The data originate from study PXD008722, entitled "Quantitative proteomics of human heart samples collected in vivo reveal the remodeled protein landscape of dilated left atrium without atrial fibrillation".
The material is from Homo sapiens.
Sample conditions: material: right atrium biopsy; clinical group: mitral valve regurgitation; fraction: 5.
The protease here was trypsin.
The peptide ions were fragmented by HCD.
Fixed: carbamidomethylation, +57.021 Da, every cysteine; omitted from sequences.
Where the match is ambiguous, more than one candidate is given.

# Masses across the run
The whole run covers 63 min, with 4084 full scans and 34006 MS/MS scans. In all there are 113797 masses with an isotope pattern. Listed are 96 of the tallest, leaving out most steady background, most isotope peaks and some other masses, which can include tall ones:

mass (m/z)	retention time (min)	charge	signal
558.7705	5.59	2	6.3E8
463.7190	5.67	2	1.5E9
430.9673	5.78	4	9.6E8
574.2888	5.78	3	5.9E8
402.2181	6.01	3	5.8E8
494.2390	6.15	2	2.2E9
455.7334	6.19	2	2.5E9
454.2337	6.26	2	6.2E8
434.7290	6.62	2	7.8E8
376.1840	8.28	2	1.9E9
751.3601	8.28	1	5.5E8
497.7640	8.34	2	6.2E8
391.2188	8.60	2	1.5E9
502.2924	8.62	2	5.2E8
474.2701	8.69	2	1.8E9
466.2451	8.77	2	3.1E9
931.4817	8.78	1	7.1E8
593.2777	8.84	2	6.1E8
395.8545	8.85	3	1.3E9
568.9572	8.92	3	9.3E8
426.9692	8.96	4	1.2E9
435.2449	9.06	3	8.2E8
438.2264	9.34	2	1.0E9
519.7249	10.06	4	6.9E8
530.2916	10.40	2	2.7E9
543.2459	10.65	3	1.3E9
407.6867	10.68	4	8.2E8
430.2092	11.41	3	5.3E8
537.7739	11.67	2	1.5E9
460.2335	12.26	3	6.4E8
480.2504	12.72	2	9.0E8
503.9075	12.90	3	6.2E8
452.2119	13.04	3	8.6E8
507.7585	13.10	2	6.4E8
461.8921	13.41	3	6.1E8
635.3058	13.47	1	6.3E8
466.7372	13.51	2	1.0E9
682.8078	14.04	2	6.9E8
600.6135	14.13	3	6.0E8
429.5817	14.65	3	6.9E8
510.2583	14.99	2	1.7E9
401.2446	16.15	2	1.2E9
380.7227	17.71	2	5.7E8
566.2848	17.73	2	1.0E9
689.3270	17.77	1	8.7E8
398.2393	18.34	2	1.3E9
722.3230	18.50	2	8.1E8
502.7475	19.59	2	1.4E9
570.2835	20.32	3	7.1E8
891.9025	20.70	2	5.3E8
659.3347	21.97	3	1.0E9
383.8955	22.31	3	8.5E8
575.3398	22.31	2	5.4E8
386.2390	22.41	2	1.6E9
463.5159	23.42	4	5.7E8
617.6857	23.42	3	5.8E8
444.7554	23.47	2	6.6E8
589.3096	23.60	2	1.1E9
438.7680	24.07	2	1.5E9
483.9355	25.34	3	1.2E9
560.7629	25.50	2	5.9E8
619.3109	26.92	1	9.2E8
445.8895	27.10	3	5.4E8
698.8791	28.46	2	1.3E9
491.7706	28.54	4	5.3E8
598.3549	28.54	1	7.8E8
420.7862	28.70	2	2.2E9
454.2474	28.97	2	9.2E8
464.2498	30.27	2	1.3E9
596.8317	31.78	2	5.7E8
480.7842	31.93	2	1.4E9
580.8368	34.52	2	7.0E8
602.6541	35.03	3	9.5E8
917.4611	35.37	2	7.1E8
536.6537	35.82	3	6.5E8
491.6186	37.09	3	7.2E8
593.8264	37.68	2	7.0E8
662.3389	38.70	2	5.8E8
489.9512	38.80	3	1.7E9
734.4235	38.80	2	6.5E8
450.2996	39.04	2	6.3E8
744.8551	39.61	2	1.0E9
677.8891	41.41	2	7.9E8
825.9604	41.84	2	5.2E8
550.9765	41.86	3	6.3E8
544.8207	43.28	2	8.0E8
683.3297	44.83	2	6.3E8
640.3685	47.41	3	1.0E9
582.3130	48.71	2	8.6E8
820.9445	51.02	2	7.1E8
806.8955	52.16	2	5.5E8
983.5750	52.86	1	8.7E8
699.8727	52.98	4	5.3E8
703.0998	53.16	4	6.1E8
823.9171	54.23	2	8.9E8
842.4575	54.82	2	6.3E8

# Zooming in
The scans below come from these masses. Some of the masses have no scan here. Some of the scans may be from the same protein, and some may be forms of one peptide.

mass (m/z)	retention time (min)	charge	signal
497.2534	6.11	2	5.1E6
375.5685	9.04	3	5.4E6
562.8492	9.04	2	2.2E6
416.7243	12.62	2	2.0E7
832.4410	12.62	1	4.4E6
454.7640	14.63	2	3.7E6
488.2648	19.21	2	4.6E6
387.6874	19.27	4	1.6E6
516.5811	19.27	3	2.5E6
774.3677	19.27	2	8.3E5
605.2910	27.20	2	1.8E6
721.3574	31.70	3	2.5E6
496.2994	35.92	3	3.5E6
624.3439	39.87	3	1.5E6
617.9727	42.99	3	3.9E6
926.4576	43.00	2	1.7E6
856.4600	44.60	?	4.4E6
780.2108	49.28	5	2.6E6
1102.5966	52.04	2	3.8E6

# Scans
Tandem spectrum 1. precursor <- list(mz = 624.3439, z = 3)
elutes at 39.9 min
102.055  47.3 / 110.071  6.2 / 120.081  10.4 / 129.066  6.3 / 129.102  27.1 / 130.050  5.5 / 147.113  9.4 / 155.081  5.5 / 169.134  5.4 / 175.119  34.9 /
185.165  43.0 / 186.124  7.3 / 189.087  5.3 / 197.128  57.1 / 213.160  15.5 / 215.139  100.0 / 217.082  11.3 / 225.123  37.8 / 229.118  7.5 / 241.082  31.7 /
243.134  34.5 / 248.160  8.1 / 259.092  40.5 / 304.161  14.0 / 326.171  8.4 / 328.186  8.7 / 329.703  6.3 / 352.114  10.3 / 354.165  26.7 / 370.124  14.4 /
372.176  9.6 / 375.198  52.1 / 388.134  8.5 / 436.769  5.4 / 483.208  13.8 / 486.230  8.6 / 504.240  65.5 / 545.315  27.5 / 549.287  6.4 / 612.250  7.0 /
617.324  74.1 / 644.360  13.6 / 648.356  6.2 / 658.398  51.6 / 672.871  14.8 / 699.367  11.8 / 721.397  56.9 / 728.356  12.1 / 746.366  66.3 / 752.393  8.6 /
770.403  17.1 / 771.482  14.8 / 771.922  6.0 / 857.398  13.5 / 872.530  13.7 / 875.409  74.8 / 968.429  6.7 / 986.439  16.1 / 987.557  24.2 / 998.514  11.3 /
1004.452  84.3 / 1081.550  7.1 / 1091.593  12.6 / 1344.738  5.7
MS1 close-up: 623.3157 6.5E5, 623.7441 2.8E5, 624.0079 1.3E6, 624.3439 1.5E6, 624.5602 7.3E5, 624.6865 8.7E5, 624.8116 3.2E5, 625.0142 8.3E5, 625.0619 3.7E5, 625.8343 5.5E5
Best hit: VLDTPGPVSDLKVSDVTK picked at isotope +1 (0.90)
Source protein: Titin (TTN, Q8WZ42)
Assigned peaks: {"y1": 147.113, "y2": 248.160, "y5": 549.287, "y6": 648.356, "y10": 1091.593, "y12++": 644.360, "y13": 1344.738, "y13++": 672.871, "y14++": 721.397, "y15++": 771.922, "b2": 213.160, "b3": 328.186, "y1-H2O": 129.102, "a2": 185.165}

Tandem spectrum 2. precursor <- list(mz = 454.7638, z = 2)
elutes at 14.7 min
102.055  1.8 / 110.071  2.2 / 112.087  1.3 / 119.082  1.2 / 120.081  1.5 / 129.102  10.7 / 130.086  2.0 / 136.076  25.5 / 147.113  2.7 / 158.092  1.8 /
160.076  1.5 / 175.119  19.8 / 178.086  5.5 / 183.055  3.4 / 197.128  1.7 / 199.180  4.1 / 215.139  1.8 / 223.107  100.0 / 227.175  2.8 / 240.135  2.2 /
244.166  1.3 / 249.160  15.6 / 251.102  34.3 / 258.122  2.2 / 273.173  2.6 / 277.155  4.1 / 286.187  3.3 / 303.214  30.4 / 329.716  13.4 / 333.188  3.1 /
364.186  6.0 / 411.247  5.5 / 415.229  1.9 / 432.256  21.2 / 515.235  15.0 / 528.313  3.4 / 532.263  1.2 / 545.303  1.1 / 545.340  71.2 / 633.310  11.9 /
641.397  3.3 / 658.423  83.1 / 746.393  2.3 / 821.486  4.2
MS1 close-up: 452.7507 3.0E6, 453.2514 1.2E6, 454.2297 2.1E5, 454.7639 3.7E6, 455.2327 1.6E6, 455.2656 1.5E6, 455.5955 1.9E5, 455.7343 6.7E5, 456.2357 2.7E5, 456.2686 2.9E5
Best hit: SYILEKR (0.99)
Source protein: Titin (TTN, Q8WZ42)
Assigned peaks: {"y1": 175.119, "y2": 303.214, "y3": 432.256, "y4": 545.340, "y4++": 273.173, "y5": 658.423, "y5++": 329.716, "y6": 821.486, "y6++": 411.247, "b2": 251.102, "b3": 364.186, "y1-NH3": 158.092, "y2-NH3": 286.187, "y3-NH3": 415.229, "y4-NH3": 528.313, "y5-NH3": 641.397, "a2": 223.107, "internal IL-CO": 199.180, "internal IL": 227.175, "internal YI-CO": 249.160, "internal YI": 277.155, "Imm-E": 102.055, "Imm-R-NH3": 112.087, "Imm-Y": 136.076}

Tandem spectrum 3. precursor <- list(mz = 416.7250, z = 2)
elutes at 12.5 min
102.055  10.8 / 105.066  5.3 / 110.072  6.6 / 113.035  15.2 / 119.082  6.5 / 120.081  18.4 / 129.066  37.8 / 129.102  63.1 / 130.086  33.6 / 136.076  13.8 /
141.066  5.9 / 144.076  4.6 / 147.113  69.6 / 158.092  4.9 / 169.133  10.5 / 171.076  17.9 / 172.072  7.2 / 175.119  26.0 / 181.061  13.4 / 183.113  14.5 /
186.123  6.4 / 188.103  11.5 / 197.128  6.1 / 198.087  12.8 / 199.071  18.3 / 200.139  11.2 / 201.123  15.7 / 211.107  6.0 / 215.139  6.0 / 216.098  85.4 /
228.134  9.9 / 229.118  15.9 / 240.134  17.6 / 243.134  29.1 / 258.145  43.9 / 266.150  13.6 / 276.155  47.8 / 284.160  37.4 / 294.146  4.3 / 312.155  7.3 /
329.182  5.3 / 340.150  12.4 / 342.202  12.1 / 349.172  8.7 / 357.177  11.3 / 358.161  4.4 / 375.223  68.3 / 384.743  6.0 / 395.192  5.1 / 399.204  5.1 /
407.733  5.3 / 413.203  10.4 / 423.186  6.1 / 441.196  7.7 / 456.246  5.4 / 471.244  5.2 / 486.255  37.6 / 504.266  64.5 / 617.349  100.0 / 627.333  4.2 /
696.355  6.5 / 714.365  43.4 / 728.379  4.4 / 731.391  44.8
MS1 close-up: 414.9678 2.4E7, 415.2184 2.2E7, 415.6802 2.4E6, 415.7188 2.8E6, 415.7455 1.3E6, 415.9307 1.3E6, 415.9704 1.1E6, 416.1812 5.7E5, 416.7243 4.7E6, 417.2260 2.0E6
Best hit: TNIEVEK (0.99)
Source protein: Titin (TTN, Q8WZ42)
Assigned peaks: {"y1": 147.113, "y2": 276.155, "y3": 375.223, "y4": 504.266, "y5": 617.349, "y6": 731.391, "b2": 216.098, "b3": 329.182, "y1-H2O": 129.102, "y1-NH3": 130.086, "y2-H2O": 258.145, "y4-H2O": 486.255, "y6-NH3": 714.365, "b2-H2O": 198.087, "b2-NH3": 199.071, "b3-NH3": 312.155, "b4-NH3": 441.196, "a2": 188.103, "internal NI-CO": 200.139, "internal EV-CO": 201.123, "internal EV-H2O": 211.107, "internal IE-CO": 215.139, "internal NI": 228.134, "internal EV": 229.118, "internal IE": 243.134, "internal EVE-H2O": 340.150, "internal IEV": 342.202, "internal NIE": 357.177, "internal EVE": 358.161, "internal NIEV": 456.246, "internal IEVE": 471.244, "Imm-E": 102.055}

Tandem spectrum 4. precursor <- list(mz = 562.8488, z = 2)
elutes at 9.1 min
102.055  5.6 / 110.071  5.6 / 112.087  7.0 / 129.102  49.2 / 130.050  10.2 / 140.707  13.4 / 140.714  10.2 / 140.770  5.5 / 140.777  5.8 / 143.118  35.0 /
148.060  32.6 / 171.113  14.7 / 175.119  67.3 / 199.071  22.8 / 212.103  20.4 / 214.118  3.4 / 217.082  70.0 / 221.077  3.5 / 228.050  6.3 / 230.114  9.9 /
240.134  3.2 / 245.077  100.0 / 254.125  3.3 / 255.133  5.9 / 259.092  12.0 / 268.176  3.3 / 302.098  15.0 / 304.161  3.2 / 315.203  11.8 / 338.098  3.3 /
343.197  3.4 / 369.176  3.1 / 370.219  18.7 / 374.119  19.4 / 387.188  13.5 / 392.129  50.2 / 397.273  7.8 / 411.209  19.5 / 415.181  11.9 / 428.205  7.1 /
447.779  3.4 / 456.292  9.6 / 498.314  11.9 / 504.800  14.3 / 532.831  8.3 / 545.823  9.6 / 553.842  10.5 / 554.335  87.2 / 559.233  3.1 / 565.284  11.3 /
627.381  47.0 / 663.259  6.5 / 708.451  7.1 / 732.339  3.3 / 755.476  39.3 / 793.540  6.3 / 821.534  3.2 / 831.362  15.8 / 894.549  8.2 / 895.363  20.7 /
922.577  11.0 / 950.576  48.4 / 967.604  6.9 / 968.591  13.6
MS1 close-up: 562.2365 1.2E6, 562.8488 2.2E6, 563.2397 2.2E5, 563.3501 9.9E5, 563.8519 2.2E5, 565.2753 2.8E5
Best hit: VNRKPIIER (0.99)
Source protein: Titin (TTN, Q8WZ42)
Assigned peaks: {"y1": 175.119, "y2": 304.161, "y5": 627.381, "y6": 755.476, "y7++": 456.292, "b2": 214.118, "b3": 370.219, "b4": 498.314, "b6": 708.451, "b7": 821.534, "b8": 950.576, "y7-NH3": 894.549, "y7-NH3++": 447.779, "y8-NH3++": 504.800, "a7": 793.540, "a8": 922.577, "p-H2O++": 553.842, "p-NH3++": 554.335, "Imm-E": 102.055, "Imm-R-NH3": 112.087}

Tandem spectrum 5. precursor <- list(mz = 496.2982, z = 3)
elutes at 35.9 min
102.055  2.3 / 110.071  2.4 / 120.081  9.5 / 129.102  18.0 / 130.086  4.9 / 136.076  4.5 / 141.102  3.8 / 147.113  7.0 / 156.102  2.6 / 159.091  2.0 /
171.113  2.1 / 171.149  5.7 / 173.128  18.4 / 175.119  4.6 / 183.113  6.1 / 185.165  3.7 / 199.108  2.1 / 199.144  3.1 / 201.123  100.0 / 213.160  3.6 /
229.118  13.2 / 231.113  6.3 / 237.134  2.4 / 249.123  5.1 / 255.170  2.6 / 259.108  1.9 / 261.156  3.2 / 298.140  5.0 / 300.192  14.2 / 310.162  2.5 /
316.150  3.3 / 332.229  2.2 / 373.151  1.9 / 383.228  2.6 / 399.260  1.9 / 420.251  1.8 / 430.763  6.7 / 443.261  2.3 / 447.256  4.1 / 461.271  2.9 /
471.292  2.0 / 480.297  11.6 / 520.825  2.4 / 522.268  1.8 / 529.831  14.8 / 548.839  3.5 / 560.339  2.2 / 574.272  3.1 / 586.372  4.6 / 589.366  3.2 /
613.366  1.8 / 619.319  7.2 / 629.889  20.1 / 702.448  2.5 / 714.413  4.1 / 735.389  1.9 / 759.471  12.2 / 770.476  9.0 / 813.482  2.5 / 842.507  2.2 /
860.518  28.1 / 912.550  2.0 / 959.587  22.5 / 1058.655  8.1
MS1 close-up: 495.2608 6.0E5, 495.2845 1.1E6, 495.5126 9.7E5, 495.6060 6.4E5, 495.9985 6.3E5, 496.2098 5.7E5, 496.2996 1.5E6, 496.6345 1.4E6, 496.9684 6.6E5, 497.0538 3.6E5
Best hit: DLSLVVTGLKEGKK (0.99)
Source protein: Titin (TTN, Q8WZ42)
Assigned peaks: {"y1": 147.113, "y3": 332.229, "y4": 461.271, "y5": 589.366, "y6": 702.448, "y7": 759.471, "y8": 860.518, "y8++": 430.763, "y9": 959.587, "y9++": 480.297, "y10": 1058.655, "y10++": 529.831, "y11++": 586.372, "y12++": 629.889, "b2": 229.118, "b3": 316.150, "y1-H2O": 129.102, "y1-NH3": 130.086, "y4-H2O": 443.261, "y8-H2O": 842.507, "y9-H2O++": 471.292, "y10-H2O++": 520.825, "b3-H2O": 298.140, "a2": 201.123, "internal GL": 171.113, "internal VV-CO": 171.149, "internal LV-CO": 185.165, "internal VV": 199.144, "internal LV": 213.160, "internal SLV": 300.192, "internal SLVV": 399.260, "Imm-E": 102.055}

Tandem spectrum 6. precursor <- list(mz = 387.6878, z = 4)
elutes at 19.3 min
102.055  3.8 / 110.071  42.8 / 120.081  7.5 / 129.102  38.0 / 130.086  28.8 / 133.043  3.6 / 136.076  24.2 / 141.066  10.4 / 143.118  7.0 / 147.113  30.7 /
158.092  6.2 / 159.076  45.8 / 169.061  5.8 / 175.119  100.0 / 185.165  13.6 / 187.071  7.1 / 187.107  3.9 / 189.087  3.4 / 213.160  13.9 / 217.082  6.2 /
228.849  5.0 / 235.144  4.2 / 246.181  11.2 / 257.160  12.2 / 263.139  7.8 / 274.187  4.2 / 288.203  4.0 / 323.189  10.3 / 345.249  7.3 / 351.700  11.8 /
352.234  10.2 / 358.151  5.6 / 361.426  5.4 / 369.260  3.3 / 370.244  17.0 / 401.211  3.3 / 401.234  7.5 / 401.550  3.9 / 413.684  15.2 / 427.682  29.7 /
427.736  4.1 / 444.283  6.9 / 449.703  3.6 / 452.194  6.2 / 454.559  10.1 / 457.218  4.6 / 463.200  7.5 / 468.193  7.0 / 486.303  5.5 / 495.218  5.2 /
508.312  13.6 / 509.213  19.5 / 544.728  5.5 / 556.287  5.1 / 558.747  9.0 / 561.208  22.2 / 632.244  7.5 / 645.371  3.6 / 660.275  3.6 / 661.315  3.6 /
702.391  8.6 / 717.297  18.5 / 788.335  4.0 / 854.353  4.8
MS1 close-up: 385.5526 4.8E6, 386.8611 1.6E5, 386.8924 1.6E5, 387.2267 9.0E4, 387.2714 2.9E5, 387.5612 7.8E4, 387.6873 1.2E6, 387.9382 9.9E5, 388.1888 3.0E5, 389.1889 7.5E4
Best hit: DACREDVGHYVVK (0.99)
Source protein: Titin (TTN, Q8WZ42)
Assigned peaks: {"y1": 147.113, "y2": 246.181, "y3": 345.249, "y4": 508.312, "y5": 645.371, "y5++": 323.189, "y6": 702.391, "y6++": 351.700, "y7++": 401.234, "y10+++": 401.211, "y11+++": 454.559, "b2": 187.071, "b5": 632.244, "y1-H2O": 129.102, "y1-NH3": 130.086, "b2-H2O": 169.061, "a2": 159.076, "internal GHY": 358.151, "internal VGHY": 457.218, "internal CRED": 561.208, "Imm-E": 102.055, "Imm-H": 110.071, "Imm-C(cam)": 133.043, "Imm-Y": 136.076, "y10+++ iso1": 401.550}

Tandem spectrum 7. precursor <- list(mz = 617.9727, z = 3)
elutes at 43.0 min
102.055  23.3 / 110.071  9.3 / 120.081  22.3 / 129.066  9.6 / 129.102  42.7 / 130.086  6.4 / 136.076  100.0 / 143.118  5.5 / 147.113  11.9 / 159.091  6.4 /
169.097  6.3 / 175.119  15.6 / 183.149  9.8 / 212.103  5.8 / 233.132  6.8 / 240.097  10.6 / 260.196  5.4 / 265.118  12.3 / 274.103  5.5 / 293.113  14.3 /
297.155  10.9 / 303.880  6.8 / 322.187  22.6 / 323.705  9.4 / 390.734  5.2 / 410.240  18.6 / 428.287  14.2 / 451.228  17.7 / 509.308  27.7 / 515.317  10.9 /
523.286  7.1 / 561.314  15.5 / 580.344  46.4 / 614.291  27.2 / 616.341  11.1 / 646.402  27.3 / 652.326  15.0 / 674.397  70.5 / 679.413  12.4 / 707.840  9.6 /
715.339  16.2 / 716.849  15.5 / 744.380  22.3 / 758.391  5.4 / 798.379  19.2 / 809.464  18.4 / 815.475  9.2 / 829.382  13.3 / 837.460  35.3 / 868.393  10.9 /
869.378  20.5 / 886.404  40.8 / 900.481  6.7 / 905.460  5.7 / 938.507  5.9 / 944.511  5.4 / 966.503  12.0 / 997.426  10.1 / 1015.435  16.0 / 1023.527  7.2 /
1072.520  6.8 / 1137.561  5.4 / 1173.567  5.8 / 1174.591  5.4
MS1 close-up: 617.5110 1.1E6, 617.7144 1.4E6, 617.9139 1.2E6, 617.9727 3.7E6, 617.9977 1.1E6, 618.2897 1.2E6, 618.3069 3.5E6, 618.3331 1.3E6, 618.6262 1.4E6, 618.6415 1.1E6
Best hit: FRVTGLYEGNTYEFR (0.99)
Source protein: Titin (TTN, Q8WZ42)
Assigned peaks: {"y1": 175.119, "y2": 322.187, "y3": 451.228, "y4": 614.291, "y5": 715.339, "y6": 829.382, "y7": 886.404, "b5": 561.314, "b6": 674.397, "b7": 837.460, "b8": 966.503, "b9": 1023.527, "b10": 1137.561, "y7-H2O": 868.393, "y7-NH3": 869.378, "a6": 646.402, "a7": 809.464, "a8": 938.507, "internal TY": 265.118, "internal YE": 293.113, "Imm-E": 102.055, "Imm-F": 120.081, "Imm-Y": 136.076}

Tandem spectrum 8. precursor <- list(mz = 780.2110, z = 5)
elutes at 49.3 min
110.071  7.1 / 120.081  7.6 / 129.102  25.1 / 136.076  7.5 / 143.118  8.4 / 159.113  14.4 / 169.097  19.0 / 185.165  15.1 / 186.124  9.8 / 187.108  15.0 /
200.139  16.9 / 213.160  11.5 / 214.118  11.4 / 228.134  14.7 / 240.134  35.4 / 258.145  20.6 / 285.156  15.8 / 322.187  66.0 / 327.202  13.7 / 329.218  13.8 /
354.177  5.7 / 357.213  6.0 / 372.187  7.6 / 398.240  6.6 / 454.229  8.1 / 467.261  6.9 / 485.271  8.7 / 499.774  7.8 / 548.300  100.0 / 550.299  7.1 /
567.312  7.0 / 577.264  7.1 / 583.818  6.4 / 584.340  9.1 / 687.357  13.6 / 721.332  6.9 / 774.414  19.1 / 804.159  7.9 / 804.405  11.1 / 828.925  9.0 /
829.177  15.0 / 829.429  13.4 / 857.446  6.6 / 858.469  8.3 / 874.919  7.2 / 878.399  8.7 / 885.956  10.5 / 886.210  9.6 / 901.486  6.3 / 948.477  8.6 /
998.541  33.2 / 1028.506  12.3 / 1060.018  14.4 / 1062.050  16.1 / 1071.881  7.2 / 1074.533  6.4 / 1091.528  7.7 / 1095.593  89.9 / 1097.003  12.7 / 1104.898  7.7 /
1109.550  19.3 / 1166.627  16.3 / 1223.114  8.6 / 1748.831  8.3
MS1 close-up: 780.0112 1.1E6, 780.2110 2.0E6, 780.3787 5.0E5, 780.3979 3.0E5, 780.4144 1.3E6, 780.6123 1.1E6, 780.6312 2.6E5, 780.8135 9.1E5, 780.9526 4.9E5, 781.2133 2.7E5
Best hit: VSAVNIVGQGKPSFCTKPITCKDELAPPTLHLDFR picked at isotope +1 (0.90)
Source protein: Titin (TTN, Q8WZ42)
Assigned peaks: {"y2": 322.187, "y4": 550.299, "y5": 687.357, "y7": 901.486, "y8": 998.541, "y8++": 499.774, "y9": 1095.593, "y9++": 548.300, "y10": 1166.627, "y10++": 583.818, "y18++": 1062.050, "y24+++": 948.477, "y28+++": 1071.881, "y29+++": 1104.898, "b2": 187.108, "b3": 258.145, "b4": 357.213, "b6": 584.340, "b2-H2O": 169.097, "b3-H2O": 240.134, "b5-NH3": 454.229, "b6-NH3": 567.312, "a2": 159.113, "a4": 329.218, "internal IV-CO": 185.165, "internal GK": 186.124, "internal NI-CO": 200.139, "internal IV": 213.160, "internal VN": 214.118, "internal NI": 228.134, "internal AVN": 285.156, "internal VNI": 327.202, "internal SAVN": 372.187, "internal AVNI": 398.240, "internal PSFCTK": 721.332, "Imm-H": 110.071, "Imm-F": 120.081}

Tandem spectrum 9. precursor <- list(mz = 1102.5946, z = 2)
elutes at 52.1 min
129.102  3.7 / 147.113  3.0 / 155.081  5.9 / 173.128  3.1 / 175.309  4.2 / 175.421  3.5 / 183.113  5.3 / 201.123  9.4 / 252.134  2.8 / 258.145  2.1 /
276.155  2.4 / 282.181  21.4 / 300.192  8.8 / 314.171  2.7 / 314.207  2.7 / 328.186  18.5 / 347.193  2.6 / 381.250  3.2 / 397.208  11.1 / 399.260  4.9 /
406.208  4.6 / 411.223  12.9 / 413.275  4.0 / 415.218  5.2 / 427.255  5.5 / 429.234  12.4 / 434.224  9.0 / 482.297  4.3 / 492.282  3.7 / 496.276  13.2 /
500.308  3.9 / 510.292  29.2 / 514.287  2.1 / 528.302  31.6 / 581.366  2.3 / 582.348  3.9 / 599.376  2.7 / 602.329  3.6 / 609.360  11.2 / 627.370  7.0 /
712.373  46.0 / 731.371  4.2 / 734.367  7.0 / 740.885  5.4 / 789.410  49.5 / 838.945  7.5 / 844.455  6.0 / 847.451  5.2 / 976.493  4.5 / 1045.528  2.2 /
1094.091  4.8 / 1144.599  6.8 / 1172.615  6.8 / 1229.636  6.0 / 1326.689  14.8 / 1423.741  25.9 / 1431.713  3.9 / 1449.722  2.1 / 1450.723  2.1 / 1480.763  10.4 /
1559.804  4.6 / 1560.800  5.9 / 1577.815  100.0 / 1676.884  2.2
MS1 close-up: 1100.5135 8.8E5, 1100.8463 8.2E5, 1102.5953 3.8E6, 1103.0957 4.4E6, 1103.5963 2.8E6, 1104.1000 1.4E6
Best hit: VTVLDVPGPPGPVEISNVSAEK (0.99)
Source protein: Titin (TTN, Q8WZ42)
Assigned peaks: {"y1": 147.113, "y2": 276.155, "y3": 347.193, "y4": 434.224, "y7": 734.367, "y8": 847.451, "y9": 976.493, "y11": 1172.615, "y12": 1229.636, "y13": 1326.689, "y14": 1423.741, "y14++": 712.373, "y15": 1480.763, "y15++": 740.885, "y16": 1577.815, "y16++": 789.410, "y17": 1676.884, "y17++": 838.945, "b2": 201.123, "b3": 300.192, "b4": 413.275, "b5": 528.302, "b6": 627.370, "y1-H2O": 129.102, "y2-H2O": 258.145, "y16-H2O": 1559.804, "y16-NH3": 1560.800, "b2-H2O": 183.113, "b3-H2O": 282.181, "b5-H2O": 510.292, "b6-H2O": 609.360, "a2": 173.128, "a5": 500.308, "a6": 599.376, "internal PG": 155.081, "internal PGP": 252.134, "internal TVL": 314.207, "internal VLD": 328.186, "internal PGPPG": 406.208, "internal VLDV": 427.255, "internal TVLD": 429.234}

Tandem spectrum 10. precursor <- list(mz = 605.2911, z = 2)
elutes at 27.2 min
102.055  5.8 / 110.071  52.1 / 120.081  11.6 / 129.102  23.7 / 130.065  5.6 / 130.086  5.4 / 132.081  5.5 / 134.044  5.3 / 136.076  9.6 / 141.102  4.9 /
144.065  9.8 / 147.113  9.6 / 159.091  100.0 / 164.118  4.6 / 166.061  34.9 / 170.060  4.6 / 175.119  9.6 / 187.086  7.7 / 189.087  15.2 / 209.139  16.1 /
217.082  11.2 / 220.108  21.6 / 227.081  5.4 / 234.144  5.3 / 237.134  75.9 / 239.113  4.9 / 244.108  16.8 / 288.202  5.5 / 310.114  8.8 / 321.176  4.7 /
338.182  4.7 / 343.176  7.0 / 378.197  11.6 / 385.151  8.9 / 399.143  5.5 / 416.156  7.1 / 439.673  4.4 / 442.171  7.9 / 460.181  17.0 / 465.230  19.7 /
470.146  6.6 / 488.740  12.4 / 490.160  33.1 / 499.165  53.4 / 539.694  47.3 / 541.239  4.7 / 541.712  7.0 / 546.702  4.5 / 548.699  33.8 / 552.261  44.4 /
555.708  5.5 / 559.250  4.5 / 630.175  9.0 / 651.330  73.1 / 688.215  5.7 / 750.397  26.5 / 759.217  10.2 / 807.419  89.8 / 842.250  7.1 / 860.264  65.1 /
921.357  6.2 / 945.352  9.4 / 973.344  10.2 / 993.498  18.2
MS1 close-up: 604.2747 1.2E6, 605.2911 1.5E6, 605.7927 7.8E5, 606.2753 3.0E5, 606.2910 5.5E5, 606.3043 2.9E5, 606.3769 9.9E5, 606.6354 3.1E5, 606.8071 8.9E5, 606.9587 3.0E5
Best hit: DTWGVVSSGSSK (0.99)
Source protein: Titin (TTN, Q8WZ42)
Assigned peaks: {"y1": 147.113, "y2": 234.144, "y3": 321.176, "y4": 378.197, "y5": 465.230, "y6": 552.261, "y7": 651.330, "y8": 750.397, "y9": 807.419, "y10": 993.498, "b2": 217.082, "b4": 460.181, "b5": 559.250, "y1-H2O": 129.102, "y1-NH3": 130.086, "y10-NH3++": 488.740, "b3-H2O": 385.151, "b4-H2O": 442.171, "b5-H2O": 541.239, "a2": 189.087, "internal WG": 244.108, "internal WGV": 343.176, "Imm-W": 159.091}

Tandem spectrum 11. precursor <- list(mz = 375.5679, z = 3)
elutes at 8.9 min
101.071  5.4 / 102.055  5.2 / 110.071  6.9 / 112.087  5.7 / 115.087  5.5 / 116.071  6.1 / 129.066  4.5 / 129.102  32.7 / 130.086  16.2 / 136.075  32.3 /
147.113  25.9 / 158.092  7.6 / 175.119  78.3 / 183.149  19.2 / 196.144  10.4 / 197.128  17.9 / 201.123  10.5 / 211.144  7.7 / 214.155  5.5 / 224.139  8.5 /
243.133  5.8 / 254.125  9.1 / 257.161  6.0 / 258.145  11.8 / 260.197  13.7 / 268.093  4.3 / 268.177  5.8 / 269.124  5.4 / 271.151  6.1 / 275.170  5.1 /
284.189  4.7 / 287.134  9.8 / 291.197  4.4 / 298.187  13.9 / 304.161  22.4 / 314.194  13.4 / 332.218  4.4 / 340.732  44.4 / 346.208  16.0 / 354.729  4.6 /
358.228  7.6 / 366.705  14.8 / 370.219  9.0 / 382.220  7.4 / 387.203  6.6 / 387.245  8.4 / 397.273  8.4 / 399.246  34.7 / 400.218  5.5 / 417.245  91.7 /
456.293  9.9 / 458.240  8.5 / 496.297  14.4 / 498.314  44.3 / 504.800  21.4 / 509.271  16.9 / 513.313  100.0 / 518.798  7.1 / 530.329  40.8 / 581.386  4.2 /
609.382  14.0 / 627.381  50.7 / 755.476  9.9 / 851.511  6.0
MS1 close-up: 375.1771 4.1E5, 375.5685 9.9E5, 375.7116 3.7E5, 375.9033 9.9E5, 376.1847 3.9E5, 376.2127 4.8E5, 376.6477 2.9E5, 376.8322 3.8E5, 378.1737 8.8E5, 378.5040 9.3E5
The same neutral mass as scan 4, in a different charge state and at about the same time. The peaks in common include scan 4's b3, b4, y1, y2, y5, y6 and y7++.
Best hit: VNRKPIIER (0.99)
Source protein: Titin (TTN, Q8WZ42)
Assigned peaks: {"y1": 175.119, "y2": 304.161, "y3": 417.245, "y4": 530.329, "y5": 627.381, "y5++": 314.194, "y6": 755.476, "y7++": 456.293, "y8++": 513.313, "b3": 370.219, "b4": 498.314, "b5++": 298.187, "b6++": 354.729, "y1-NH3": 158.092, "y2-NH3": 287.134, "y3-NH3": 400.218, "y8-NH3++": 504.800, "internal PI-CO": 183.149, "internal PI": 211.144, "internal IE": 243.133, "internal NR": 271.151, "internal NRK": 399.246, "internal NRKP": 496.297, "Imm-E": 102.055, "Imm-R-NH3": 112.087}

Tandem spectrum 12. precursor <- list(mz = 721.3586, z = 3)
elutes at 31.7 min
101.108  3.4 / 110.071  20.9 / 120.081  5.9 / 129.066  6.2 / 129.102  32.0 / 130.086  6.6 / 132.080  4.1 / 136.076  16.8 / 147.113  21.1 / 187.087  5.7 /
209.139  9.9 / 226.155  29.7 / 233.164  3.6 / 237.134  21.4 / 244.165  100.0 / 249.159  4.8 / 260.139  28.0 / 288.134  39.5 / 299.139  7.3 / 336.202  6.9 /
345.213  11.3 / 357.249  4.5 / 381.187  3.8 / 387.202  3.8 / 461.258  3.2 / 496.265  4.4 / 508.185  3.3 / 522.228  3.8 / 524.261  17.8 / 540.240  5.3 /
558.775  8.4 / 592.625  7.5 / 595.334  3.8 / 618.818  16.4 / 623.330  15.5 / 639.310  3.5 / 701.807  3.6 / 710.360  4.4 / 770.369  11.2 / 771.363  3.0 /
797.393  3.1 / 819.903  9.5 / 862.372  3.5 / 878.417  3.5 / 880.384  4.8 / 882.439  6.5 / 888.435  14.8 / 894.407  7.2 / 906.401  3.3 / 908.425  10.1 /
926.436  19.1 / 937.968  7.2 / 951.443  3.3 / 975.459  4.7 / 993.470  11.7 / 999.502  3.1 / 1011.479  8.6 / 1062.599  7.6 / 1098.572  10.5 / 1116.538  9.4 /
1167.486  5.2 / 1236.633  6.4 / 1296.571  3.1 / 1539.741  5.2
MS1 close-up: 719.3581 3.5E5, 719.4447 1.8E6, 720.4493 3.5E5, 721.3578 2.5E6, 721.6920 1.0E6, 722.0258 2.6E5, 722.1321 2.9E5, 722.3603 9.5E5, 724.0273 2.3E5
Best hit: TWVHVSSEPKECTYTIPK (0.99)
Source protein: Titin (TTN, Q8WZ42)
Assigned peaks: {"y1": 147.113, "y2": 244.165, "y3": 357.249, "y7": 882.439, "y8": 1011.479, "y10": 1236.633, "y10++": 618.818, "y13": 1539.741, "y13++": 770.369, "y14++": 819.903, "y15++": 888.435, "y15+++": 592.625, "y16++": 937.968, "b2": 288.134, "b3": 387.202, "b4": 524.261, "b5": 623.330, "b6": 710.360, "b7": 797.393, "b8": 926.436, "b13++": 771.363, "y1-H2O": 129.102, "y1-NH3": 130.086, "y2-H2O": 226.155, "y8-H2O": 993.470, "b8-H2O": 908.425, "b15-H2O++": 894.407, "b16-NH3++": 951.443, "a2": 260.139, "a4": 496.265, "a5": 595.334, "internal VH-CO": 209.139, "internal VH": 237.134, "internal VHV": 336.202, "Imm-K": 101.108, "Imm-H": 110.071, "Imm-Y": 136.076}

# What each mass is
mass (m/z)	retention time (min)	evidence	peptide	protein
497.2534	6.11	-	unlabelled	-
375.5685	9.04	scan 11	VNRKPIIER	TTN
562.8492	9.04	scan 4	VNRKPIIER	TTN
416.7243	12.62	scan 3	TNIEVEK	TTN
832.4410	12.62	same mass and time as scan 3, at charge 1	TNIEVEK	TTN
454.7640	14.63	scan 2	SYILEKR	TTN
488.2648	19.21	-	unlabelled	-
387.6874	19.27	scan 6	DACREDVGHYVVK	TTN
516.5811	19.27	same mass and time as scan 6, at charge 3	DACREDVGHYVVK	TTN
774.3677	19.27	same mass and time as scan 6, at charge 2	DACREDVGHYVVK	TTN
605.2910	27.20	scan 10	DTWGVVSSGSSK	TTN
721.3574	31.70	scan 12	TWVHVSSEPKECTYTIPK	TTN
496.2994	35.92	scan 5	DLSLVVTGLKEGKK	TTN
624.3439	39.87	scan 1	VLDTPGPVSDLKVSDVTK picked at isotope +1	TTN
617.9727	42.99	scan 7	FRVTGLYEGNTYEFR	TTN
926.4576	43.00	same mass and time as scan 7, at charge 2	FRVTGLYEGNTYEFR	TTN
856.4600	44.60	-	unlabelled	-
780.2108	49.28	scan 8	VSAVNIVGQGKPSFCTKPITCKDELAPPTLHLDFR picked at isotope +1	TTN
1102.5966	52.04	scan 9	VTVLDVPGPPGPVEISNVSAEK	TTN

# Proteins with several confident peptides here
- Scans 1, 2, 3, 4, 5, 6, 7, 8, 9, 10, 11 and 12: 11 peptides of Titin (TTN, Q8WZ42). These scans cover residues 17190-17207, 17718-17752, 18576-18587, 18689-18703, 19622-19639, 19782-19795, 20464-20472, 21394-21415, 21433-21439, 23136-23148 and 23823-23829 of its 34350 residues.